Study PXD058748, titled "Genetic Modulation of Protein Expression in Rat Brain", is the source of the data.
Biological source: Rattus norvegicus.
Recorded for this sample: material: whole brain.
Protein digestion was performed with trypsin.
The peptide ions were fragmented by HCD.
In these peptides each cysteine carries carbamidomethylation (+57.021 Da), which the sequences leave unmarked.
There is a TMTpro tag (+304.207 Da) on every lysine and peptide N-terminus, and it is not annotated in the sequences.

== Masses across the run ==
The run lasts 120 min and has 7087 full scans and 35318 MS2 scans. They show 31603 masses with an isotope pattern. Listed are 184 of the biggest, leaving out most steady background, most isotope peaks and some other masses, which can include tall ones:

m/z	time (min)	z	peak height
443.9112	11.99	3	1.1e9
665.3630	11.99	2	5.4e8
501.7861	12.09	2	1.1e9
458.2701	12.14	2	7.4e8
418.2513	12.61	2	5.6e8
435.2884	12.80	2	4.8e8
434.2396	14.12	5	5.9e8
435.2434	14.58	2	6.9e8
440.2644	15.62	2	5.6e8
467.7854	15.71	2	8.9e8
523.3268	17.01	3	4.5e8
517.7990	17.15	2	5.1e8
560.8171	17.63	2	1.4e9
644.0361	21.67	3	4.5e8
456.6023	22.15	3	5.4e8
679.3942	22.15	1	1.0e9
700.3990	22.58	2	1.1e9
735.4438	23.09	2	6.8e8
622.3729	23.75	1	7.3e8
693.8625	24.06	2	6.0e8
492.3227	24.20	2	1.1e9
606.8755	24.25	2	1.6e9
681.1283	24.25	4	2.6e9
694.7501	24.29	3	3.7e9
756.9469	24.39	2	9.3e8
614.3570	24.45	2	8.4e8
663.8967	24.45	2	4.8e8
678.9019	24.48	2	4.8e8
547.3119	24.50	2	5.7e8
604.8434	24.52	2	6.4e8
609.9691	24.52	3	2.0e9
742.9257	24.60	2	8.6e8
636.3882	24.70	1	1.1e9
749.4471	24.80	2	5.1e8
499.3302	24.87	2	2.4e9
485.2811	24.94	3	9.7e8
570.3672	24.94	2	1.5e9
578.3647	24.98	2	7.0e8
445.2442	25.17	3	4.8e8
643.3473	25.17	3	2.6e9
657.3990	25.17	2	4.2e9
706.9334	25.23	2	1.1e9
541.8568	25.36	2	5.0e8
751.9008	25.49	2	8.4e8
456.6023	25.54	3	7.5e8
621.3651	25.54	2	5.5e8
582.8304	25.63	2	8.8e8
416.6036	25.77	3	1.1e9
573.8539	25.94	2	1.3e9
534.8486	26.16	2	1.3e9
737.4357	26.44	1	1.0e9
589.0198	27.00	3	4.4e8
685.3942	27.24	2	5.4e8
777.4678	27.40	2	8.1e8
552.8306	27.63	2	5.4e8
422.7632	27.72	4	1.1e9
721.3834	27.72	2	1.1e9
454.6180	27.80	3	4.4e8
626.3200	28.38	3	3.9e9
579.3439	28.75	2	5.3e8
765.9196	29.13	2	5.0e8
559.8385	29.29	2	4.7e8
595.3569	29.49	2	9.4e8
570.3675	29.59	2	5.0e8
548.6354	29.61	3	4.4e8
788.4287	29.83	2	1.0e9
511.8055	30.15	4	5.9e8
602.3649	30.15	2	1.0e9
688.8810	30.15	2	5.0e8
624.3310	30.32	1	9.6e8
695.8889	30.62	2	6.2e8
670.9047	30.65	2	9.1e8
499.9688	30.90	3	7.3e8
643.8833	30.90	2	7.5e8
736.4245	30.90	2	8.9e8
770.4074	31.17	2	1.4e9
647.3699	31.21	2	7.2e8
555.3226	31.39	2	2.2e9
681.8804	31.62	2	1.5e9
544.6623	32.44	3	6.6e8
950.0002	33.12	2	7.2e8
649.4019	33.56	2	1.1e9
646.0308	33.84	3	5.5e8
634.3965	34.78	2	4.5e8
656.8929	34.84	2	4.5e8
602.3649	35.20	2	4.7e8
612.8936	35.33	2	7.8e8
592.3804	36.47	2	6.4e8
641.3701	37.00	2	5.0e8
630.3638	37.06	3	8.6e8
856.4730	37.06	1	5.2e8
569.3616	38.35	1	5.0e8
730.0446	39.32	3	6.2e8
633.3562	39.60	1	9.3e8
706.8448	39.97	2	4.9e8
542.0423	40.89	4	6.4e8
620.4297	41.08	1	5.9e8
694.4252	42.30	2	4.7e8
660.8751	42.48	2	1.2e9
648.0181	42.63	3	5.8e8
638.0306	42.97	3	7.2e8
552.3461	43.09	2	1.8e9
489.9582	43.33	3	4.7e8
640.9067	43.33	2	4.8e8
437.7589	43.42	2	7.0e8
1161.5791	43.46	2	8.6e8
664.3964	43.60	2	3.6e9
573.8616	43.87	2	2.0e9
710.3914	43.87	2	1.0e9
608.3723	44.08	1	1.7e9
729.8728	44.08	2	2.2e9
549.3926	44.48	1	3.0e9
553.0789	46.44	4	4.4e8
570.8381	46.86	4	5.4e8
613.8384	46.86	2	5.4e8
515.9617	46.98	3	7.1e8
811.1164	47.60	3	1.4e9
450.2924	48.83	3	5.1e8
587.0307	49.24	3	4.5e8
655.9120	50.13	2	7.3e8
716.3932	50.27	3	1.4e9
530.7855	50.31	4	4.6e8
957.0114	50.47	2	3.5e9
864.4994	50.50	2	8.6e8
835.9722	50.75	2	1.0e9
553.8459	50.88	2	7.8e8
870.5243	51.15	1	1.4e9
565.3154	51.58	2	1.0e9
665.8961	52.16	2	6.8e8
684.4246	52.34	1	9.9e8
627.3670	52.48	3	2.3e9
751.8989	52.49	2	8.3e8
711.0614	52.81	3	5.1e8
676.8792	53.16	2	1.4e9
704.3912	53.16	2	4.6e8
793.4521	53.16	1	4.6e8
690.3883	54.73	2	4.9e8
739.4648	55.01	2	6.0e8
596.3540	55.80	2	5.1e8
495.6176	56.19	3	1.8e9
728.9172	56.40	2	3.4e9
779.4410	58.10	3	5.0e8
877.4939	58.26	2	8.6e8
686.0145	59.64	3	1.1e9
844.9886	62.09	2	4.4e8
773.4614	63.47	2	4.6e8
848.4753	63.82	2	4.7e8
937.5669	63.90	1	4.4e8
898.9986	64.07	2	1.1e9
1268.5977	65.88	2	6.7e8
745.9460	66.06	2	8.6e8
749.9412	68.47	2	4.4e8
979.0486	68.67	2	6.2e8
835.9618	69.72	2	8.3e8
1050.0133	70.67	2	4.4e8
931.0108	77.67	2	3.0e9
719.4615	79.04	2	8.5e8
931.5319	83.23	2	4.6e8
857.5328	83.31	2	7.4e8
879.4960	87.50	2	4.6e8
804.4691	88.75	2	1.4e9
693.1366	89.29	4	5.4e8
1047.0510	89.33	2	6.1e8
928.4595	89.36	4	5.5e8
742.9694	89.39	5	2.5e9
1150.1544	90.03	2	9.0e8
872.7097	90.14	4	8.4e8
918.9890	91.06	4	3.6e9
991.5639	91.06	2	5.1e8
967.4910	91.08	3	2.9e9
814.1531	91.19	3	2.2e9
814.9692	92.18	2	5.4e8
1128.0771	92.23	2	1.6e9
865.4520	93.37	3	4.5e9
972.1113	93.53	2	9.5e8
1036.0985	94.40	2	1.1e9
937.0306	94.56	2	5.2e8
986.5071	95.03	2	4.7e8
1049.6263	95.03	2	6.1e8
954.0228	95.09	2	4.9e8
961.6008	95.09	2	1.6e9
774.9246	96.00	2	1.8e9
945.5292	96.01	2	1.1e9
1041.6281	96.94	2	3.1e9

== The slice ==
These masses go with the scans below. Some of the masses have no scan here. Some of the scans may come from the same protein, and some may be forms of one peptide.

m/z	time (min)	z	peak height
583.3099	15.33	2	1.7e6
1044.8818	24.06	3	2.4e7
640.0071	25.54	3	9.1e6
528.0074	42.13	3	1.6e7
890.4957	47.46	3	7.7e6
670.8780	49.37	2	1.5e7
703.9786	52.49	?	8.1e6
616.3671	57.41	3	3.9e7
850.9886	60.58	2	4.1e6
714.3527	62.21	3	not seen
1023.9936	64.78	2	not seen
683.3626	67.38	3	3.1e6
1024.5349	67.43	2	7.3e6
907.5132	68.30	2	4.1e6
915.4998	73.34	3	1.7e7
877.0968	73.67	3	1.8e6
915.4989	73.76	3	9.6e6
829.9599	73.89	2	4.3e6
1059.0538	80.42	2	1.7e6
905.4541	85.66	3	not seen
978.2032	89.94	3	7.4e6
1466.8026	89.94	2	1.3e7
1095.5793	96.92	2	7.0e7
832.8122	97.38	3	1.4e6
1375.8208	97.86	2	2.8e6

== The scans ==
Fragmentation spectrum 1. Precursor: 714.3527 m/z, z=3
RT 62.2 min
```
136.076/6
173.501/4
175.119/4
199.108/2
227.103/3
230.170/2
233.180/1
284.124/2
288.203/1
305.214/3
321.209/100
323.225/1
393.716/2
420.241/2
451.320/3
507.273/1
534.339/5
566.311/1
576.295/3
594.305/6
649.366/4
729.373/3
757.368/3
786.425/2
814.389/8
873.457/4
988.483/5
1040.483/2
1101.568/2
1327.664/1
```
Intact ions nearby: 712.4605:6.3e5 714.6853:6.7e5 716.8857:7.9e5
Marked peaks: 175.119 is y1 +R | 288.203 is y2 +L | 534.339 is y4 +FV | 649.366 is y5 +D | 786.425 is y6 +H | 393.716 is y6²⁺ | 873.457 is y7 +S | 988.483 is y8 +D | 1101.568 is y9 +I | 1327.664 is y11 +PE | 420.241 is b1 +D | 507.273 is b2 +S | 594.305 is b3 +S | 757.368 is b4 +Y | 814.389 is b5 +G | 1040.483 is b7 +PE | 576.295 is b3-H2O | 566.311 is a3 | 729.373 is a4 | 284.124 is internal GPE | 136.076 is immonium Y | 305.214 is cleaved tag
Proposed sequence: DSSYGPEIDSHDFVLR
Match confidence: 99%

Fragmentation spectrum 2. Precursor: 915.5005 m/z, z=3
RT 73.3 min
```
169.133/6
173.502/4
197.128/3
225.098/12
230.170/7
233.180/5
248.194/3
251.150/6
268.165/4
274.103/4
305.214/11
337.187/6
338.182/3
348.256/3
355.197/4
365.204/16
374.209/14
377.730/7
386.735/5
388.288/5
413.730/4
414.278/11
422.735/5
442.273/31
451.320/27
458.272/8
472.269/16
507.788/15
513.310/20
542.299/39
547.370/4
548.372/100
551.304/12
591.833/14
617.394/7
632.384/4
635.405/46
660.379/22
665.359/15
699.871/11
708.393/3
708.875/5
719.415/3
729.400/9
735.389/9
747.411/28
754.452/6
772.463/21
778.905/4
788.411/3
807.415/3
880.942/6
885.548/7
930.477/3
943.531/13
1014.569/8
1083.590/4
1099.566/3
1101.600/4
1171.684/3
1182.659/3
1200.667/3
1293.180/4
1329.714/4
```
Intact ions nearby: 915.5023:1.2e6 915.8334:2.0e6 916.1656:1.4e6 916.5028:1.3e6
Marked peaks: 451.320 is y1 +K | 548.372 is y2 +P | 635.405 is y3 +S | 772.463 is y4 +H | 386.735 is y4²⁺ | 885.548 is y5 +L | 708.393 is y11²⁺ | 442.273 is b1 +H | 513.310 is b2 +A | 660.379 is b3 +F | 747.411 is b4 +S | 374.209 is b4²⁺ | 422.735 is b5²⁺ +P | 943.531 is b6 +V | 472.269 is b6²⁺ | 1014.569 is b7 +A | 507.788 is b7²⁺ | 1101.600 is b8 +S | 551.304 is b8²⁺ | 1200.667 is b9 +V | 1329.714 is b10 +E | 665.359 is b10²⁺ | 708.875 is b11²⁺ +S | 880.942 is b15²⁺ | 930.477 is b16²⁺ +V | 617.394 is y3-H2O | 754.452 is y4-H2O | 377.730 is y4-H2O²⁺ | 729.400 is b4-H2O | 365.204 is b4-H2O²⁺ | 413.730 is b5-H2O²⁺ | 1083.590 is b8-H2O | 542.299 is b8-H2O²⁺ | 1182.659 is b9-H2O | 591.833 is b9-H2O²⁺ | 699.871 is b11-H2O²⁺ | 735.389 is b12-H2O²⁺ | 778.905 is b13-H2O²⁺ | 807.415 is b14-H2O²⁺ | 414.278 is a1 | 632.384 is a3 | 719.415 is a4 | 169.133 is internal PV-CO | 197.128 is internal PV | 225.098 is internal HS | 251.150 is internal LH | 268.165 is internal PVA | 274.103 is internal SGE | 338.182 is internal LHS | 355.197 is internal SPVA | 305.214 is cleaved tag
Proposed sequence: HAFSPVASVESASGEVLHSPK
Match confidence: 99%

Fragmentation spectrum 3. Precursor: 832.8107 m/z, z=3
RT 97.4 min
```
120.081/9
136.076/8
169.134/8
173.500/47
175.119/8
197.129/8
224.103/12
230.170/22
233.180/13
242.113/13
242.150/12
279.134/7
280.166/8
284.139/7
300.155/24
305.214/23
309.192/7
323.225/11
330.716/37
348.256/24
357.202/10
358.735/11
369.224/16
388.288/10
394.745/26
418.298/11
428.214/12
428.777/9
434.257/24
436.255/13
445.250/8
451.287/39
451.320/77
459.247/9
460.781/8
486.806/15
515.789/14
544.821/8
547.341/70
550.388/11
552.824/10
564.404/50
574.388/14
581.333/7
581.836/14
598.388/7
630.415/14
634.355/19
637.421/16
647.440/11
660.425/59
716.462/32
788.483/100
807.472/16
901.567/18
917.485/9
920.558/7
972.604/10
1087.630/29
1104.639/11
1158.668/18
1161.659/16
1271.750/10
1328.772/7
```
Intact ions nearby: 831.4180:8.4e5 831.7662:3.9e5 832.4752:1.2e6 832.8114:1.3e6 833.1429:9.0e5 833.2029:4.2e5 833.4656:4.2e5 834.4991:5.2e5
Marked peaks: 451.320 is y1 +K | 564.404 is y2 +L | 434.257 is b1 +E | 547.341 is b2 +L | 660.425 is b3 +L | 788.483 is b4 +Q | 901.567 is b5 +L | 972.604 is b6 +A | 1087.630 is b7 +D | 1158.668 is b8 +A | 1271.750 is b9 +L | 1328.772 is b10 +G | 647.440 is y3-CH4SO | 807.472 is y4-CH4SO | 920.558 is y5-CH4SO | 1104.639 is y7-CH4SO | 1161.659 is y8-CH4SO | 224.103 is internal GPS-H2O | 242.113 is internal GPS | 242.150 is internal ALG | 300.155 is internal LAD | 428.214 is internal QLAD | 305.214 is cleaved tag
Proposed sequence: ELLQLADALGPSICM(ox)LK
Match confidence: 90%

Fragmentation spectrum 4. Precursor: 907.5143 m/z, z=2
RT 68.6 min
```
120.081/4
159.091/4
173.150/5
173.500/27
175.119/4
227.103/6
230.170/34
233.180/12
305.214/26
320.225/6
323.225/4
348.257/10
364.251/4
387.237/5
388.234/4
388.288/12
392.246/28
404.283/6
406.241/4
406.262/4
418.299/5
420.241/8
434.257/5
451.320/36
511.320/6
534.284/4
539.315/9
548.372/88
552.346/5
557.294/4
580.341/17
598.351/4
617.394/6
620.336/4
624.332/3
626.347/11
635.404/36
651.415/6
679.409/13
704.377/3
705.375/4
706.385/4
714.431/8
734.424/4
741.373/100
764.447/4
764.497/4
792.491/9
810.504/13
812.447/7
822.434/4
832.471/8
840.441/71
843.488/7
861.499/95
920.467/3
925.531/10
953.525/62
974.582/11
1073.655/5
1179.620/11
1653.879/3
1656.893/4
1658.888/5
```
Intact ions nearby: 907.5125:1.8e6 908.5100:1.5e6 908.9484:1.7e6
Marked peaks: 451.320 is y1 +K | 548.372 is y2 +P | 635.404 is y3 +S | 764.447 is y4 +E | 861.499 is y5 +P | 974.582 is y6 +L | 1073.655 is y7 +V | 392.246 is b1 +S | 539.315 is b2 +F | 626.347 is b3 +S | 741.373 is b4 +D | 840.441 is b5 +V | 953.525 is b6 +L | 1179.620 is b8 +PE | 617.394 is y3-H2O | 843.488 is y5-H2O | 822.434 is b5-H2O | 364.251 is a1 | 511.320 is a2 | 598.351 is a3 | 812.447 is a5 | 925.531 is a6 | 227.103 is internal PE | 120.081 is immonium F | 305.214 is cleaved tag
Proposed sequence: SFSDVLPESPK
Match confidence: 99%

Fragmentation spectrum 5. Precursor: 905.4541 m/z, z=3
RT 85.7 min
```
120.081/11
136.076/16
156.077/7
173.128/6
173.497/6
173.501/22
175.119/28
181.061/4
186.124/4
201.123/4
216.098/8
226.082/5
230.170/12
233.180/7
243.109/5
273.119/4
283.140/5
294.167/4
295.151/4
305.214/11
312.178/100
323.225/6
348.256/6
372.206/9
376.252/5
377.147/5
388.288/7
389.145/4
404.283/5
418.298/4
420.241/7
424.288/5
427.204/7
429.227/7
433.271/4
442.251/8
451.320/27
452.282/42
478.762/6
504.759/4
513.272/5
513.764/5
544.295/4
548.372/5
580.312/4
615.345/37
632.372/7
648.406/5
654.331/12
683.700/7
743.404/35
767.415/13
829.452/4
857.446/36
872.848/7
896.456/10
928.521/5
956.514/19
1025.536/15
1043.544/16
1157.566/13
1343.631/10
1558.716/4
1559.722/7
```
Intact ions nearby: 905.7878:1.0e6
Marked peaks: 175.119 is y1 +R | 312.178 is y2 +H | 427.204 is y3 +D | 654.331 is y5 +NL | 767.415 is y6 +I | 896.456 is y7 +E | 1157.566 is y10 +GGF | 1343.631 is y12 +GE | 1558.716 is y14 +SQ | 452.282 is b1 +F | 615.345 is b2 +Y | 743.404 is b3 +Q | 857.446 is b4 +N | 956.514 is b5 +V | 1043.544 is b6 +S | 294.167 is y2-H2O | 295.151 is y2-NH3 | 1025.536 is b6-H2O | 424.288 is a1 | 829.452 is a4 | 928.521 is a5 | 173.128 is internal SI-CO | 201.123 is internal SI | 216.098 is internal SQ | 243.109 is internal QN | 273.119 is internal SQG | 120.081 is immonium F | 136.076 is immonium Y | 305.214 is cleaved tag
Proposed sequence: FYQNVSISQGEGGFEINLDHR
Match confidence: 99%

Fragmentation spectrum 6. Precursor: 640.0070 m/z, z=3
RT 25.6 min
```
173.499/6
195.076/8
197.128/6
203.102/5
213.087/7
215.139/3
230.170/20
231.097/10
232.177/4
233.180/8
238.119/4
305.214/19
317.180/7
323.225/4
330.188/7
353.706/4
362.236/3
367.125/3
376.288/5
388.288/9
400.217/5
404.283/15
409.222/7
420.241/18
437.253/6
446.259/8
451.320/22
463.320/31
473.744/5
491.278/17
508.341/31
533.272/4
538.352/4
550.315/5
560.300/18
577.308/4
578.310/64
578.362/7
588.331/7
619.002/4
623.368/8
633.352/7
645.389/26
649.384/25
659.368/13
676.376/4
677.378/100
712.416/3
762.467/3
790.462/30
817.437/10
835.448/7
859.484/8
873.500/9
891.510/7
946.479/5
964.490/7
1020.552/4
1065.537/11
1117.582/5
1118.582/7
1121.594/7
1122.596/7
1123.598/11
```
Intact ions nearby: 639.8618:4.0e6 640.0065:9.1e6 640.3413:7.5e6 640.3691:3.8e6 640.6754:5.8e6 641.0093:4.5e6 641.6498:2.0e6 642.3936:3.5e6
Marked peaks: 451.320 is y1 +K | 508.341 is y2 +G | 362.236 is b1 +G | 491.278 is b2 +E | 578.310 is b3 +S | 677.378 is b4 +V | 790.462 is b5 +I | 891.510 is b6 +T | 1020.552 is b7 +E | 560.300 is b3-H2O | 659.368 is b4-H2O | 873.500 is b6-H2O | 550.315 is a3 | 649.384 is a4 | 762.467 is a5 | 197.128 is internal IT-H2O | 203.102 is internal TE-CO | 213.087 is internal TE-H2O | 215.139 is internal IT | 231.097 is internal TE | 305.214 is cleaved tag
Proposed sequence: GESVITEEM(ox)NGK
Match confidence: 99%

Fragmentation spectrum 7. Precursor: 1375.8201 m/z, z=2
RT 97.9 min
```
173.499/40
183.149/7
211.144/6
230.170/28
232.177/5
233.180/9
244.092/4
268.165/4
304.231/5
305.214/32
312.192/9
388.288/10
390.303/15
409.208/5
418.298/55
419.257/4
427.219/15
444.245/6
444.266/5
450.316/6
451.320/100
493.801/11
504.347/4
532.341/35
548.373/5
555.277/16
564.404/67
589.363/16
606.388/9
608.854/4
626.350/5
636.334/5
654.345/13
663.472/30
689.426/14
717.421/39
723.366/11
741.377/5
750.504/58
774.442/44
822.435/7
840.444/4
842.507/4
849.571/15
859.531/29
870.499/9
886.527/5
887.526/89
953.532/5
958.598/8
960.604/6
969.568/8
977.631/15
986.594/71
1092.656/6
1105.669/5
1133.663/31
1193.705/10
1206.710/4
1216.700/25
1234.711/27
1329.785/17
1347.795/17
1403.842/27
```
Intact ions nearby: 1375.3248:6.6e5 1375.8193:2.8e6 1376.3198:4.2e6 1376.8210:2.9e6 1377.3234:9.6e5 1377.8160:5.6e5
Marked peaks: 451.320 is y1 +K | 564.404 is y2 +I | 663.472 is y3 +V | 750.504 is y4 +S | 849.571 is y5 +V | 977.631 is y6 +Q | 1092.656 is y7 +D | 1193.705 is y8 +T | 1403.842 is y10 +PL | 418.298 is b1 +L | 532.341 is b2 +N | 589.363 is b3 +G | 717.421 is b4 +Q | 774.442 is b5 +G | 887.526 is b6 +L | 986.594 is b7 +V | 1133.663 is b8 +F | 1234.711 is b9 +T | 1347.795 is b10 +L | 960.604 is y6-NH3 | 870.499 is b6-NH3 | 969.568 is b7-NH3 | 1216.700 is b9-H2O | 1329.785 is b10-H2O | 390.303 is a1 | 504.347 is a2 | 689.426 is a4 | 859.531 is a6 | 958.598 is a7 | 1105.669 is a8 | 1206.710 is a9 | 183.149 is internal LP-CO | 211.144 is internal LP | 244.092 is internal DQ | 312.192 is internal TLP | 427.219 is internal PLTD | 555.277 is internal PLTDQ | 654.345 is internal PLTDQV | 305.214 is cleaved tag
Proposed sequence: LNGQGLVFTLPLTDQVSVIK
Match confidence: 99%

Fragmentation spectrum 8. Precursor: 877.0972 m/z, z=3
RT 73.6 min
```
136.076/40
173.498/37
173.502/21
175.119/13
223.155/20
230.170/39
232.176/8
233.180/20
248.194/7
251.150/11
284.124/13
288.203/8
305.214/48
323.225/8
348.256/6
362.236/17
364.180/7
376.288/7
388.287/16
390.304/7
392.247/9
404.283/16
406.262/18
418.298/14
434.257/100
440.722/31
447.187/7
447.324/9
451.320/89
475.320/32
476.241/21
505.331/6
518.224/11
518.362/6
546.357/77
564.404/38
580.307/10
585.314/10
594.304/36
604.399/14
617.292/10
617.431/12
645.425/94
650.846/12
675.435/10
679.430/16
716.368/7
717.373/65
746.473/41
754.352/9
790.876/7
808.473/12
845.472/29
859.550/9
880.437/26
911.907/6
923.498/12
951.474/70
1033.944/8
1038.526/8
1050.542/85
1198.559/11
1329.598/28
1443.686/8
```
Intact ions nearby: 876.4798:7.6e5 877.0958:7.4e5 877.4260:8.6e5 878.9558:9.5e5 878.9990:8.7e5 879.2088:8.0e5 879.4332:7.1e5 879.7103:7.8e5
Marked peaks: 451.320 is y1 +K | 564.404 is y2 +I | 679.430 is y3 +D | 808.473 is y4 +E | 923.498 is y5 +D | 1038.526 is y6 +D | 1198.559 is y7 +C | 1329.598 is y8 +M | 434.257 is b1 +E | 717.373 is b4 +PGE | 880.437 is b5 +Y | 951.474 is b6 +A | 1050.542 is b7 +V | 594.304 is b8²⁺ +H | 650.846 is b9²⁺ +I | 716.368 is b10²⁺ +M | 406.262 is a1 | 223.155 is internal HI-CO | 251.150 is internal HI | 284.124 is internal PGE | 447.187 is internal PGEY | 518.224 is internal PGEYA | 617.292 is internal PGEYAV | 136.076 is immonium Y | 305.214 is cleaved tag
Proposed sequence: EPGEYAVHIMCDDEDIK
Match confidence: 99%

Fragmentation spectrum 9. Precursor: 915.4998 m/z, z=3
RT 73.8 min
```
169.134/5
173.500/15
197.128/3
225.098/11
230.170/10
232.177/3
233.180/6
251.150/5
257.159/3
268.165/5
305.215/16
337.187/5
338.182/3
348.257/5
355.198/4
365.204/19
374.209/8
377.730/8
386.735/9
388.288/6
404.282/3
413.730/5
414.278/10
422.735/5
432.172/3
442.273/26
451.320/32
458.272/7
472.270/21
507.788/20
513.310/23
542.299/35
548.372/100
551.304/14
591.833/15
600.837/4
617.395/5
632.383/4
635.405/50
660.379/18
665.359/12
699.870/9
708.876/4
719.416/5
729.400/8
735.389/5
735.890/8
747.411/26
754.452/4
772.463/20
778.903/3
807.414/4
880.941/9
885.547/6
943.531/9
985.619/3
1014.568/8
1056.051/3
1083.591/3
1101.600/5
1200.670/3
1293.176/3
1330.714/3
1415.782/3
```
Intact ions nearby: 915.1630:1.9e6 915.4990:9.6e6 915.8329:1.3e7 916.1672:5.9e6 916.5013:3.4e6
Same precursor as scan 2 and at about the same time. Recurring here: that scan's b11²⁺, b15²⁺, y1, y2, y3, y4, y4²⁺ and y5.
Marked peaks: 451.320 is y1 +K | 548.372 is y2 +P | 635.405 is y3 +S | 772.463 is y4 +H | 386.735 is y4²⁺ | 885.547 is y5 +L | 1415.782 is y11 | 442.273 is b1 +H | 513.310 is b2 +A | 257.159 is b2²⁺ | 660.379 is b3 +F | 747.411 is b4 +S | 374.209 is b4²⁺ | 422.735 is b5²⁺ +P | 943.531 is b6 +V | 472.270 is b6²⁺ | 1014.568 is b7 +A | 507.788 is b7²⁺ | 1101.600 is b8 +S | 551.304 is b8²⁺ | 1200.670 is b9 +V | 600.837 is b9²⁺ | 665.359 is b10²⁺ +E | 708.876 is b11²⁺ +S | 880.941 is b15²⁺ | 617.395 is y3-H2O | 754.452 is y4-H2O | 377.730 is y4-H2O²⁺ | 729.400 is b4-H2O | 365.204 is b4-H2O²⁺ | 413.730 is b5-H2O²⁺ | 1083.591 is b8-H2O | 542.299 is b8-H2O²⁺ | 591.833 is b9-H2O²⁺ | 699.870 is b11-H2O²⁺ | 735.389 is b12-H2O²⁺ | 778.903 is b13-H2O²⁺ | 807.414 is b14-H2O²⁺ | 414.278 is a1 | 632.383 is a3 | 719.416 is a4 | 169.134 is internal PV-CO | 197.128 is internal PV | 225.098 is internal HS | 251.150 is internal LH | 268.165 is internal PVA | 338.182 is internal LHS | 355.198 is internal SPVA | 305.215 is cleaved tag | 735.890 is b12-H2O²⁺ M+1
Proposed sequence: HAFSPVASVESASGEVLHSPK
Match confidence: 99%

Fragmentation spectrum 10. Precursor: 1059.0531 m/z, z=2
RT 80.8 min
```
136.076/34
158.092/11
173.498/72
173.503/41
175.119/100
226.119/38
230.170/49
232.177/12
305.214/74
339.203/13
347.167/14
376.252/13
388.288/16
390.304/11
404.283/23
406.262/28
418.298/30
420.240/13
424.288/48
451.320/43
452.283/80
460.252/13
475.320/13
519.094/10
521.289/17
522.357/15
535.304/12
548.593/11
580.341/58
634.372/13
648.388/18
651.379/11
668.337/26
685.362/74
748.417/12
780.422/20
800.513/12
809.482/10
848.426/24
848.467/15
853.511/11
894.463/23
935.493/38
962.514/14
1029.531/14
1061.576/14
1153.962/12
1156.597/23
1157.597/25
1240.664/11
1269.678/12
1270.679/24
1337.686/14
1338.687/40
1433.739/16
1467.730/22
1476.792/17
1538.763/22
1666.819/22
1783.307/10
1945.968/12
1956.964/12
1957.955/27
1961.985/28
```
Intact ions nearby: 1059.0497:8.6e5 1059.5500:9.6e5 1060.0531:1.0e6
Marked peaks: 175.119 is y1 +R | 347.167 is y3 +GD | 460.252 is y4 +I | 685.362 is y6 +PQ | 848.426 is y7 +Y | 1337.686 is y12 | 452.283 is b1 +F | 580.341 is b2 +Q | 651.379 is b3 +A | 780.422 is b4 +E | 894.463 is b6 +GG | 1156.597 is b8 +YV | 1269.678 is b9 +L | 158.092 is y1-NH3 | 668.337 is y6-NH3 | 424.288 is a1 | 339.203 is internal PQI | 136.076 is immonium Y | 305.214 is cleaved tag | 1157.597 is b8 M+1
Proposed sequence: FQAEGGYVLYPQIGDR
Match confidence: 99%

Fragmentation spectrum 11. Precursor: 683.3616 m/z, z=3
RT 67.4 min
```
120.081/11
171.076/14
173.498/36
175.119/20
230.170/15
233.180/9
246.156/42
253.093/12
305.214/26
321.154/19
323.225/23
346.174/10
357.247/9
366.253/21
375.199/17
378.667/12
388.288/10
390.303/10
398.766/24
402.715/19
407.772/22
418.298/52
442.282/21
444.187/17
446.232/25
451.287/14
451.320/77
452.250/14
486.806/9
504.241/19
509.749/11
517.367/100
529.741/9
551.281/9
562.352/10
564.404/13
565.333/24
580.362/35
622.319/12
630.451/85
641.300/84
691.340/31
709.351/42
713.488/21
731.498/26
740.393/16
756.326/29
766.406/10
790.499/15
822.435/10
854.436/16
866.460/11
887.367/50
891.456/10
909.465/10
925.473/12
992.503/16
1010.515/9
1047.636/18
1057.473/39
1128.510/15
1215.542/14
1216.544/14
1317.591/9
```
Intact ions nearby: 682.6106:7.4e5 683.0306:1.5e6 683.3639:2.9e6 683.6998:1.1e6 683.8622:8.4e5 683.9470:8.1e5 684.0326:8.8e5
Marked peaks: 451.320 is y1 +K | 580.362 is y2 +E | 740.393 is y3 +C | 854.436 is y4 +N | 925.473 is y5 +A | 551.281 is b2 +MD | 622.319 is b3 +A | 709.351 is b4 +S | 822.435 is b5 +L | 909.465 is b6 +S | 1010.515 is b7 +T | 562.352 is y2-H2O | 691.340 is b4-H2O | 891.456 is b6-H2O | 992.503 is b7-H2O | 305.214 is cleaved tag
Proposed sequence: MDASLSTLANCEK
Match confidence: 99%

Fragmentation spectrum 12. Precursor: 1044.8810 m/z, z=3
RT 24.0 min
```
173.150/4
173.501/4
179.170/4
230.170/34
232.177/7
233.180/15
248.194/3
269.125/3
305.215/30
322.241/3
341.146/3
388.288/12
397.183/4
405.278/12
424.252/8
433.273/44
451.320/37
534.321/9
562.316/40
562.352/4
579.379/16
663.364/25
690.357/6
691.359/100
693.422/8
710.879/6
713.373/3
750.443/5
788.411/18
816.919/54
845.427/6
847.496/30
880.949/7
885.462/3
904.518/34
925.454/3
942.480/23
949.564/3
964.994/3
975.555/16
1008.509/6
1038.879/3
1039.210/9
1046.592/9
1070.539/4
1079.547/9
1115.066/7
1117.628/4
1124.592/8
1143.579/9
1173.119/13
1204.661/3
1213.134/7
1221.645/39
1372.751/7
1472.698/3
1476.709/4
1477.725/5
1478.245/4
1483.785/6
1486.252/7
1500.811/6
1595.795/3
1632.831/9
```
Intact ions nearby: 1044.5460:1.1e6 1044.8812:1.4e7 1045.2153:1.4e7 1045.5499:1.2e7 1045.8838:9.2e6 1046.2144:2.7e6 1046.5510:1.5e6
Marked peaks: 451.320 is y1 +K | 579.379 is y2 +Q | 693.422 is y3 +N | 750.443 is y4 +G | 847.496 is y5 +P | 424.252 is y5²⁺ | 904.518 is y6 +G | 975.555 is y7 +A | 1046.592 is y8 +A | 1117.628 is y9 +A | 1204.661 is y10 +S | 1372.751 is y12 +PA | 1500.811 is y13 +Q | 1124.592 is y20²⁺ | 1173.119 is y21²⁺ +P | 1221.645 is y22²⁺ +P | 433.273 is b1 +Q | 562.316 is b2 +E | 691.359 is b3 +E | 788.411 is b4 +P | 885.462 is b5 +P | 710.879 is b10²⁺ | 1632.831 is b12 +PD | 816.919 is b12²⁺ | 880.949 is b13²⁺ +Q | 964.994 is b15²⁺ +PA | 1008.509 is b16²⁺ +S | 1079.547 is b18²⁺ +AA | 1115.066 is b19²⁺ +A | 1143.579 is b20²⁺ +G | 562.352 is y2-NH3 | 1483.785 is y13-NH3 | 1213.134 is y22-NH3²⁺ | 1070.539 is b18-H2O²⁺ | 405.278 is a1 | 534.321 is a2 | 663.364 is a3 | 1038.879 is prec-H2O³⁺ | 1039.210 is prec-NH3³⁺ | 269.125 is internal PGN | 341.146 is internal PDQ | 397.183 is internal PGNQ | 305.215 is cleaved tag
Proposed sequence: QEEPPPGPQRPDQPASAAAGPGNQK
Match confidence: 98%

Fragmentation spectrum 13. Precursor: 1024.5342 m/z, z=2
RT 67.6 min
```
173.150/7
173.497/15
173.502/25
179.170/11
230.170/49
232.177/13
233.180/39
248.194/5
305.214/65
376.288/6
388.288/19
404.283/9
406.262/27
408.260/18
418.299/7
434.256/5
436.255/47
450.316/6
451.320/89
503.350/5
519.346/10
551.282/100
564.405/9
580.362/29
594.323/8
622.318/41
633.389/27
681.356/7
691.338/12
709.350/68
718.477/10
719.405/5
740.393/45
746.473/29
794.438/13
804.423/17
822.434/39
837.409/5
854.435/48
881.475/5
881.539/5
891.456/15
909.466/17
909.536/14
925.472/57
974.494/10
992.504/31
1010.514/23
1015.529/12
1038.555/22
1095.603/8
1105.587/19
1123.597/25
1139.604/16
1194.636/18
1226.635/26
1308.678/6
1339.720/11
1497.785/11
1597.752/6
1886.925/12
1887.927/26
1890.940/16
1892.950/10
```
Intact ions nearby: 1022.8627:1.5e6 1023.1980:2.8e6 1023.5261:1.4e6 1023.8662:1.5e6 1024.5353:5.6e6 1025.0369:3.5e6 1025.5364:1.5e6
The same neutral mass as scan 11, in a different charge state and at about the same time. Shared peaks include scan 11's b5, b6, b7, y1, y2, y3, y4 and y5.
Marked peaks: 451.320 is y1 +K | 580.362 is y2 +E | 740.393 is y3 +C | 854.435 is y4 +N | 925.472 is y5 +A | 1038.555 is y6 +L | 1139.604 is y7 +T | 1226.635 is y8 +S | 1339.720 is y9 +L | 1497.785 is y11 +AS | 436.255 is b1 +M | 551.282 is b2 +D | 622.318 is b3 +A | 709.350 is b4 +S | 822.434 is b5 +L | 909.466 is b6 +S | 1010.514 is b7 +T | 1123.597 is b8 +L | 1194.636 is b9 +A | 1308.678 is b10 +N | 1597.752 is b12 +CE | 837.409 is y4-NH3 | 691.338 is b4-H2O | 804.423 is b5-H2O | 891.456 is b6-H2O | 992.504 is b7-H2O | 1105.587 is b8-H2O | 408.260 is a1 | 594.323 is a3 | 681.356 is a4 | 794.438 is a5 | 881.475 is a6 | 1095.603 is a8 | 1015.529 is prec-H2O²⁺ | 305.214 is cleaved tag
Proposed sequence: MDASLSTLANCEK
Match confidence: 99%

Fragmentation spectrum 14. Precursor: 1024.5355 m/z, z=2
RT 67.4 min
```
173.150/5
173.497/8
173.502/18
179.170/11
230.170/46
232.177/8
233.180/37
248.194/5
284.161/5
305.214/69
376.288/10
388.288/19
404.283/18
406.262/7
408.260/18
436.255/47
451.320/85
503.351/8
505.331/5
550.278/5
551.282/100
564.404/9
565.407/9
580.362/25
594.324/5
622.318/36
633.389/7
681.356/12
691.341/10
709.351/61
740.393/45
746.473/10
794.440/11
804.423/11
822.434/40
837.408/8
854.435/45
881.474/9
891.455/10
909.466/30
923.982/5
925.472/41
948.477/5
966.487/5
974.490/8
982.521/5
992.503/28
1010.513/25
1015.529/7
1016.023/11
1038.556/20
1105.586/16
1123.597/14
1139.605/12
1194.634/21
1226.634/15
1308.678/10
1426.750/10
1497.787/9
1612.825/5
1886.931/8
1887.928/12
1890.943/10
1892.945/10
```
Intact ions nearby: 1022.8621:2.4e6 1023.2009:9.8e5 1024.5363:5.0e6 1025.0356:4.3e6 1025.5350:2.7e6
The same precursor as scan 13 and at about the same time. Recurring here: that scan's y2, y3, y4, y5, y6, y7, y8 and y11.
Marked peaks: 451.320 is y1 +K | 580.362 is y2 +E | 740.393 is y3 +C | 854.435 is y4 +N | 925.472 is y5 +A | 1038.556 is y6 +L | 1139.605 is y7 +T | 1226.634 is y8 +S | 1426.750 is y10 +SL | 1497.787 is y11 +A | 1612.825 is y12 +D | 436.255 is b1 +M | 551.282 is b2 +D | 622.318 is b3 +A | 709.351 is b4 +S | 822.434 is b5 +L | 909.466 is b6 +S | 1010.513 is b7 +T | 1123.597 is b8 +L | 1194.634 is b9 +A | 1308.678 is b10 +N | 837.408 is y4-NH3 | 691.341 is b4-H2O | 804.423 is b5-H2O | 891.455 is b6-H2O | 992.503 is b7-H2O | 1105.586 is b8-H2O | 408.260 is a1 | 594.324 is a3 | 681.356 is a4 | 794.440 is a5 | 881.474 is a6 | 982.521 is a7 | 1015.529 is prec-H2O²⁺ | 1016.023 is prec-NH3²⁺ | 305.214 is cleaved tag
Proposed sequence: MDASLSTLANCEK
Match confidence: 99%

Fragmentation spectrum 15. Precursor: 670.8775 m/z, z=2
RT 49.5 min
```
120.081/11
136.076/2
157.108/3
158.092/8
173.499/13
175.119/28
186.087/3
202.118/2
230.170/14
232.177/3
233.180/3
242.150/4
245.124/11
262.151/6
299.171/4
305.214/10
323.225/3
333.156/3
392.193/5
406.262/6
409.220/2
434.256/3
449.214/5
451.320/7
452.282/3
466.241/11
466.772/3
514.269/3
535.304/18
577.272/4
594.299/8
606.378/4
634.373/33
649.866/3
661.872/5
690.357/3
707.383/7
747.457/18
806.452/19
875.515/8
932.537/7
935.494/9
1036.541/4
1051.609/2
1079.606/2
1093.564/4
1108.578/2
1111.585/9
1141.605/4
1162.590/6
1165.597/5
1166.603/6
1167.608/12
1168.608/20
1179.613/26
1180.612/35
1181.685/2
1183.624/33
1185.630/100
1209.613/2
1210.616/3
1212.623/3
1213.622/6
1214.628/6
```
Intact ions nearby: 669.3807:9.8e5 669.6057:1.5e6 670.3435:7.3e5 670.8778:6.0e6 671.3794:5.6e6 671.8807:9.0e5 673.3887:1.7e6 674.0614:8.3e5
Marked peaks: 175.119 is y1 +R | 262.151 is y2 +S | 409.220 is y3 +F | 466.241 is y4 +G | 594.299 is y5 +Q | 707.383 is y6 +L | 806.452 is y7 +V | 935.494 is y8 +E | 406.262 is b1 +T | 535.304 is b2 +E | 634.373 is b3 +V | 747.457 is b4 +L | 875.515 is b5 +Q | 932.537 is b6 +G | 1079.606 is b7 +F | 157.108 is y1-H2O | 158.092 is y1-NH3 | 245.124 is y2-NH3 | 392.193 is y3-NH3 | 449.214 is y4-NH3 | 577.272 is y5-NH3 | 690.357 is y6-NH3 | 606.378 is a3 | 1051.609 is a7 | 661.872 is prec-H2O²⁺ | 299.171 is internal LQG | 333.156 is internal QGF | 120.081 is immonium F | 305.214 is cleaved tag
Proposed sequence: TEVLQGFSR
Match confidence: 99%

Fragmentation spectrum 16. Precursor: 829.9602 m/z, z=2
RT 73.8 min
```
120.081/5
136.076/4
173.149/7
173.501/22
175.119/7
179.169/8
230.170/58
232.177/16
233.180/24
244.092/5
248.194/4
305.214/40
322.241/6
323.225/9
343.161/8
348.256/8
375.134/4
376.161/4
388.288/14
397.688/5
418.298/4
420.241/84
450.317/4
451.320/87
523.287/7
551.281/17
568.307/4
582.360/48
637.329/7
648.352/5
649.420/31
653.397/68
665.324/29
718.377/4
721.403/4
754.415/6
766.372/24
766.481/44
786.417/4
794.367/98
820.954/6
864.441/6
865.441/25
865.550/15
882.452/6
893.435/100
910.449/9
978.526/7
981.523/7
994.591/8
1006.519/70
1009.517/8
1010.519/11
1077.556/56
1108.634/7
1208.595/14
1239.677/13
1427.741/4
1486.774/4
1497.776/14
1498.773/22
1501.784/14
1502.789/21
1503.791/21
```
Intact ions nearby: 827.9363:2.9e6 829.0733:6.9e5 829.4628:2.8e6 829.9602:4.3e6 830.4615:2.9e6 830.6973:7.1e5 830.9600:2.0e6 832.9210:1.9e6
Marked peaks: 451.320 is y1 +K | 582.360 is y2 +M | 653.397 is y3 +A | 766.481 is y4 +L | 865.550 is y5 +V | 994.591 is y6 +E | 1108.634 is y7 +N | 1239.677 is y8 +M | 420.241 is b1 +D | 551.281 is b2 +M | 665.324 is b3 +N | 794.367 is b4 +E | 893.435 is b5 +V | 1006.519 is b6 +L | 1077.556 is b7 +A | 1208.595 is b8 +M | 523.287 is a2 | 637.329 is a3 | 766.372 is a4 | 865.441 is a5 | 978.526 is a6 | 820.954 is prec-H2O²⁺ | 244.092 is internal NE | 343.161 is internal NEV | 375.134 is internal MNE | 305.214 is cleaved tag
Proposed sequence: DMNEVLAMK
Match confidence: 99%

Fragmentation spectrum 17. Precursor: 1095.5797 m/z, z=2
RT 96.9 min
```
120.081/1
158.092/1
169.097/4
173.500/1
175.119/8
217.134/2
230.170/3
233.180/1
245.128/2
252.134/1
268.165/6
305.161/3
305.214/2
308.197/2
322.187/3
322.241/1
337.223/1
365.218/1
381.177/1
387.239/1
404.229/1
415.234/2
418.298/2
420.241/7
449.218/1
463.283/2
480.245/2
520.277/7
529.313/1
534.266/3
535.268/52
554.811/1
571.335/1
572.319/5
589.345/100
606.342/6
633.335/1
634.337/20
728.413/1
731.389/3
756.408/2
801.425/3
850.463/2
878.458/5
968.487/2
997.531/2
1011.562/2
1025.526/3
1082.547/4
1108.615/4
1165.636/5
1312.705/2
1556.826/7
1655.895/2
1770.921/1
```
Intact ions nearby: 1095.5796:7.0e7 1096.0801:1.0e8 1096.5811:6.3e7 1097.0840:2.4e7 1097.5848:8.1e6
Marked peaks: 175.119 is y1 +R | 322.187 is y2 +F | 589.345 is y5 +PAV | 801.425 is y7 +PD | 1011.562 is y9 +PL | 1108.615 is y10 +P | 554.811 is y10²⁺ | 1165.636 is y11 +G | 1312.705 is y12 +F | 1556.826 is y14 +PF | 1655.895 is y15 +V | 1770.921 is y16 +D | 420.241 is b1 +D | 535.268 is b2 +D | 634.337 is b3 +V | 731.389 is b4 +P | 878.458 is b5 +F | 1025.526 is b6 +F | 1082.547 is b7 +G | 158.092 is y1-NH3 | 305.161 is y2-NH3 | 404.229 is y3-NH3 | 572.319 is y5-NH3 | 606.342 is a3 | 850.463 is a5 | 997.531 is a6 | 169.097 is internal PA | 217.134 is internal PF-CO | 245.128 is internal PF | 252.134 is internal GPP | 268.165 is internal PAV | 308.197 is internal PPL | 365.218 is internal GPPL | 381.177 is internal PDPA | 415.234 is internal PAVF | 449.218 is internal PFFG | 480.245 is internal PDPAV | 520.277 is internal PPLPD | 120.081 is immonium F | 305.214 is cleaved tag
Proposed sequence: DDVPFFGPPLPDPAVFR
Match confidence: 99%

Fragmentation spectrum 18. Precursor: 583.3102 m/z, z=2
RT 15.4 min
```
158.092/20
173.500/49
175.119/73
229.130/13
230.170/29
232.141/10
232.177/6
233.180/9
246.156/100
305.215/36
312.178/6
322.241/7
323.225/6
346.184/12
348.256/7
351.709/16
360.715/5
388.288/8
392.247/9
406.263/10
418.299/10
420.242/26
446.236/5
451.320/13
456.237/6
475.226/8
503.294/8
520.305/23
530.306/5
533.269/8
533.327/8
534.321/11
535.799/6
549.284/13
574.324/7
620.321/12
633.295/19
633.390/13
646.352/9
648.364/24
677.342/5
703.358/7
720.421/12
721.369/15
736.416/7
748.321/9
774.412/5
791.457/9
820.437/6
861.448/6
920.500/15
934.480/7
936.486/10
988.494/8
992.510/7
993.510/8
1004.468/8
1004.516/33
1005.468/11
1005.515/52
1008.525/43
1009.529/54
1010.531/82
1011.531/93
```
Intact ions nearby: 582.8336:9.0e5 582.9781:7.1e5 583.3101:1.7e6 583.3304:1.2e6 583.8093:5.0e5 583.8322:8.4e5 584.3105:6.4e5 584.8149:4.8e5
Marked peaks: 175.119 is y1 +R | 232.141 is y2 +G | 346.184 is y3 +N | 475.226 is y4 +E | 748.321 is y7 +GSE | 418.299 is b1 +L | 820.437 is b5 | 934.480 is b6 +N | 158.092 is y1-NH3 | 305.215 is cleaved tag
Proposed sequence: LGSEENGR
Match confidence: 90%

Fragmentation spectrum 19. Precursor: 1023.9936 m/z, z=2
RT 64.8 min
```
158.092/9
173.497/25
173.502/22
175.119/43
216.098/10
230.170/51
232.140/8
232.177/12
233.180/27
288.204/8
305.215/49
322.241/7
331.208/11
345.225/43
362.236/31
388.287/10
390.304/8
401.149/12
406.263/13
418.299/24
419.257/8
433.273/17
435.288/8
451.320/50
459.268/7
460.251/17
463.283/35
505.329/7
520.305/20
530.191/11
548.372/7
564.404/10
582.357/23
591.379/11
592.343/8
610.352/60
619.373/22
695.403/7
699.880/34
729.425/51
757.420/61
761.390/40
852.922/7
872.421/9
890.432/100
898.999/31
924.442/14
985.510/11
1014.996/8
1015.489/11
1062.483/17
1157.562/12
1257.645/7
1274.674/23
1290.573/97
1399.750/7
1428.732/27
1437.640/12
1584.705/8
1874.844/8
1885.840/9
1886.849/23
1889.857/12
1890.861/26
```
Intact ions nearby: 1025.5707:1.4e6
Marked peaks: 175.119 is y1 +R | 232.140 is y2 +G | 331.208 is y3 +V | 459.268 is y4 +Q | 761.390 is y8 | 890.432 is y9 +E | 1062.483 is y11 +GD | 1290.573 is y13 +PM | 1437.640 is y14 +F | 1584.705 is y15 +F | 362.236 is b1 +G | 463.283 is b2 +T | 610.352 is b3 +F | 757.420 is b4 +F | 985.510 is b6 +PM | 1157.562 is b8 +GD | 158.092 is y1-NH3 | 872.421 is y9-H2O | 592.343 is b3-H2O | 435.288 is a2 | 582.357 is a3 | 729.425 is a4 | 1014.996 is prec-H2O²⁺ | 1015.489 is prec-NH3²⁺ | 216.098 is internal SQ | 401.149 is internal PMGD | 530.191 is internal PMGDE | 305.215 is cleaved tag
Proposed sequence: GTFFPMGDEGASSQVGR
Match confidence: 99%

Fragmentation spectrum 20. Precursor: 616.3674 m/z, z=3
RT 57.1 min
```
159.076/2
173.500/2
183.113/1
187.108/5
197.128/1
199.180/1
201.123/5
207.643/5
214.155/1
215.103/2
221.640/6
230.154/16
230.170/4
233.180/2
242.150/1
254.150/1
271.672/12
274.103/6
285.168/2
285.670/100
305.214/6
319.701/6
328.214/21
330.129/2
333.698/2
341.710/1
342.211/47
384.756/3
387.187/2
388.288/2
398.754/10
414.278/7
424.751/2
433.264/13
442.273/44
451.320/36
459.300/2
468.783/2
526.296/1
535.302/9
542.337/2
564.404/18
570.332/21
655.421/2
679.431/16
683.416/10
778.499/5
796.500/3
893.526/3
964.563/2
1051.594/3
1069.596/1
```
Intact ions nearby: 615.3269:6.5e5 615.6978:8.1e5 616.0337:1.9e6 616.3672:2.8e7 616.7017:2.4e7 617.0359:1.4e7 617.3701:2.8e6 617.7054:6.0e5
Marked peaks: 451.320 is y1 +K | 564.404 is y2 +L | 442.273 is b1 +H | 221.640 is b1²⁺ | 570.332 is b2 +Q | 285.670 is b2²⁺ | 683.416 is b3 +L | 342.211 is b3²⁺ | 333.698 is b3-NH3²⁺ | 414.278 is a1 | 542.337 is a2 | 655.421 is a3 | 159.076 is internal TG | 183.113 is internal VT-H2O | 187.108 is internal DV-CO | 201.123 is internal VT | 214.155 is internal QL-CO | 215.103 is internal DV | 242.150 is internal QL | 305.214 is cleaved tag
Proposed sequence: HQLEDVTGVLK
Match confidence: 90%

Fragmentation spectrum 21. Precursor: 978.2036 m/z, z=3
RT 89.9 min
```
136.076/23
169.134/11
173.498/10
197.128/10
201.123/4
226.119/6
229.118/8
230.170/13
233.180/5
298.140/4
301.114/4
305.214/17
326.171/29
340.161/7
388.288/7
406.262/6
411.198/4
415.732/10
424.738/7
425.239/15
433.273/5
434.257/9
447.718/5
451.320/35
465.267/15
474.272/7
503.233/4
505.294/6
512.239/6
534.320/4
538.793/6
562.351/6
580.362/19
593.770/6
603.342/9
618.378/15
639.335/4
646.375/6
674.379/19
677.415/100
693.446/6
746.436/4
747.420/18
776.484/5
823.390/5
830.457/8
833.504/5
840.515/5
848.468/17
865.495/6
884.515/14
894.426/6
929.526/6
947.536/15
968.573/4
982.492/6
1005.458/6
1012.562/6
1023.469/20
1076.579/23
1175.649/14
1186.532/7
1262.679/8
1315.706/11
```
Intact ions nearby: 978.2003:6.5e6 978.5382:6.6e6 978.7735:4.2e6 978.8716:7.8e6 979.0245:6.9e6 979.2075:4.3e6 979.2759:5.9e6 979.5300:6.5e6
Marked peaks: 451.320 is y1 +K | 580.362 is y2 +E | 677.415 is y3 +P | 776.484 is y4 +V | 833.504 is y5 +G | 538.793 is y7²⁺ +DQ | 434.257 is b1 +E | 505.294 is b2 +A | 618.378 is b3 +L | 747.420 is b4 +E | 848.468 is b5 +T | 947.536 is b6 +V | 1076.579 is b7 +E | 1175.649 is b8 +V | 1262.679 is b9 +S | 562.351 is y2-H2O | 830.457 is b5-H2O | 929.526 is b6-H2O | 1315.706 is b10-H2O | 406.262 is a1 | 169.134 is internal PV-CO | 197.128 is internal PV | 201.123 is internal TV | 229.118 is internal VE | 301.114 is internal DQG | 326.171 is internal PVE | 425.239 is internal PVEV | 639.335 is internal PVEVVD | 305.214 is cleaved tag
Proposed sequence: EALETVEVSAPVEVVDQGVPEK
Match confidence: 99%

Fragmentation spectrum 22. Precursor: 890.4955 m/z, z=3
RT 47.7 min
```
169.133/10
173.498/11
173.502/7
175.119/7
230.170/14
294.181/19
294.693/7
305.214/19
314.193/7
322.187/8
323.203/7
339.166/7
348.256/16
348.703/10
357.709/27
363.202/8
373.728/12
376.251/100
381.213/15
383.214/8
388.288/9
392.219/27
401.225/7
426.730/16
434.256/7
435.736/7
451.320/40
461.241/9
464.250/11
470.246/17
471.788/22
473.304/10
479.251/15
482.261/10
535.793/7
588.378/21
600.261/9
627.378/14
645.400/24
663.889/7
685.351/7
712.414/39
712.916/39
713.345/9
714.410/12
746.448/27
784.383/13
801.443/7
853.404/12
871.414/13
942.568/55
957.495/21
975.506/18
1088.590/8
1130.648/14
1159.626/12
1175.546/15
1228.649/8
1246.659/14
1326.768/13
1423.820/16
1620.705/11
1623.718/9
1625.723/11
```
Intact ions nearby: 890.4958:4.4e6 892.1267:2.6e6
Marked peaks: 451.320 is y1 +K | 588.378 is y2 +H | 294.693 is y2²⁺ | 645.400 is y3 +G | 323.203 is y3²⁺ | 746.448 is y4 +T | 373.728 is y4²⁺ | 942.568 is y6 +PV | 471.788 is y6²⁺ | 1130.648 is y8 +ST | 1326.768 is y10 +PV | 663.889 is y10²⁺ | 1423.820 is y11 +P | 712.414 is y11²⁺ | 376.251 is b1 +A | 473.304 is b2 +P | 627.378 is b4 +PG | 714.410 is b5 +S | 801.443 is b6 +S | 975.506 is b8 +SS | 1088.590 is b9 +I | 1159.626 is b10 +A | 1246.659 is b11 +S | 957.495 is b8-H2O | 1228.649 is b11-H2O | 348.256 is a1 | 294.181 is internal PPV | 339.166 is internal PPGS | 381.213 is internal SPPV | 482.261 is internal PPVST | 305.214 is cleaved tag | 712.916 is y11²⁺ M+1
Proposed sequence: APPGSSSSIASPPVSTPVTGHK
Match confidence: 99%

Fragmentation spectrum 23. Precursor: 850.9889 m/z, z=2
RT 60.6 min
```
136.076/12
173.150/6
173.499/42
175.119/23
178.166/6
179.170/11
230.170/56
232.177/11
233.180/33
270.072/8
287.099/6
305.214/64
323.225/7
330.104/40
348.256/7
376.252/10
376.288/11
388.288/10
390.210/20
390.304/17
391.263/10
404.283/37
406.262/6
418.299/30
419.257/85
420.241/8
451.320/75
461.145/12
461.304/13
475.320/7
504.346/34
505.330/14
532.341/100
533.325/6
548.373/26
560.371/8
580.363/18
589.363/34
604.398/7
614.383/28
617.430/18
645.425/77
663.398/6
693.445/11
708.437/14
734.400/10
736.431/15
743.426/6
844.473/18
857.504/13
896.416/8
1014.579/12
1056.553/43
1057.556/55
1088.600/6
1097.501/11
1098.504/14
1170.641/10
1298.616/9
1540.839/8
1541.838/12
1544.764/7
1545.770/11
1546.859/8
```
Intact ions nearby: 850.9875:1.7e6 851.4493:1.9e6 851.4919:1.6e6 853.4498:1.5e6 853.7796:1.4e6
Marked peaks: 451.320 is y1 +K | 614.383 is y2 +Y | 743.426 is y3 +E | 844.473 is y4 +T | 1056.553 is y6 +PD | 419.257 is b1 +N | 532.341 is b2 +L | 645.425 is b3 +L | 857.504 is b5 +PD | 391.263 is a1 | 504.346 is a2 | 617.430 is a3 | 136.076 is immonium Y | 305.214 is cleaved tag | 1057.556 is y6 M+1
Proposed sequence: NLLPDTEYK
Match confidence: 99%

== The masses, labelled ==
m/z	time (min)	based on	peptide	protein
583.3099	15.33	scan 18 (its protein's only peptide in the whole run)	LGSEENGR	Pcdhgc5 (rests on one peptide)
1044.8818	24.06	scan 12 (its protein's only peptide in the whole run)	QEEPPPGPQRPDQPASAAAGPGNQK	Trir (rests on one peptide)
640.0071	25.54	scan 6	GESVITEEM(ox)NGK	Epb41l2
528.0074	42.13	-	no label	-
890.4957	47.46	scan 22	APPGSSSSIASPPVSTPVTGHK	Lpp
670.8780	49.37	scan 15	TEVLQGFSR	Rap1gap
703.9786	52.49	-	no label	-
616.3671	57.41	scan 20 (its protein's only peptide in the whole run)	HQLEDVTGVLK	Arap2 (rests on one peptide)
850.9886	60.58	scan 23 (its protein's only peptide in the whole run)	NLLPDTEYK	Col14a1 (rests on one peptide)
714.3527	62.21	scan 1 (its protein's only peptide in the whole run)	DSSYGPEIDSHDFVLR	St3gal1 (rests on one peptide)
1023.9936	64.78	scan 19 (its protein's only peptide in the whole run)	GTFFPMGDEGASSQVGR	Hdac6 (rests on one peptide)
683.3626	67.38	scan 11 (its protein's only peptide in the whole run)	MDASLSTLANCEK	Dnal1 (rests on one peptide)
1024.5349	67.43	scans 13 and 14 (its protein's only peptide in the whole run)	MDASLSTLANCEK	Dnal1 (rests on one peptide)
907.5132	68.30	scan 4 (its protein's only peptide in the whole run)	SFSDVLPESPK	Garnl3 (rests on one peptide)
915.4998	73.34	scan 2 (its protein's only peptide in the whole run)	HAFSPVASVESASGEVLHSPK	Ahsg (rests on one peptide)
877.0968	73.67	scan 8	EPGEYAVHIMCDDEDIK	Flnb
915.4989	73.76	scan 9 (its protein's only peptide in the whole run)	HAFSPVASVESASGEVLHSPK	Ahsg (rests on one peptide)
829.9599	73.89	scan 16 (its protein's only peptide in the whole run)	DMNEVLAMK	Ankmy2 (rests on one peptide)
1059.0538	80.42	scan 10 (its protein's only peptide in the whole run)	FQAEGGYVLYPQIGDR	Efnb3 (rests on one peptide)
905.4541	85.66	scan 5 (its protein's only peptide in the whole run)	FYQNVSISQGEGGFEINLDHR	Atpaf2 (rests on one peptide)
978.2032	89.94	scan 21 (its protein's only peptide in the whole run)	EALETVEVSAPVEVVDQGVPEK	Eif5b (rests on one peptide)
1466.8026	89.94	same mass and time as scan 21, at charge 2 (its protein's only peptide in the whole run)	EALETVEVSAPVEVVDQGVPEK	Eif5b (rests on one peptide)
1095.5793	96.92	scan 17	DDVPFFGPPLPDPAVFR	Rap1gap
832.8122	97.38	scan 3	ELLQLADALGPSICM(ox)LK	Umps
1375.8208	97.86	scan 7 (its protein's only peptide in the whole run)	LNGQGLVFTLPLTDQVSVIK	Sf3a1 (rests on one peptide)

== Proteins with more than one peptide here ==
- Scans 15 and 17: 2 peptides of RAP1, GTPase activating protein 1, isoform CRA_a (Rap1gap, A6ITE4). These scans cover residues 404-420 and 623-631 of its 727 residues.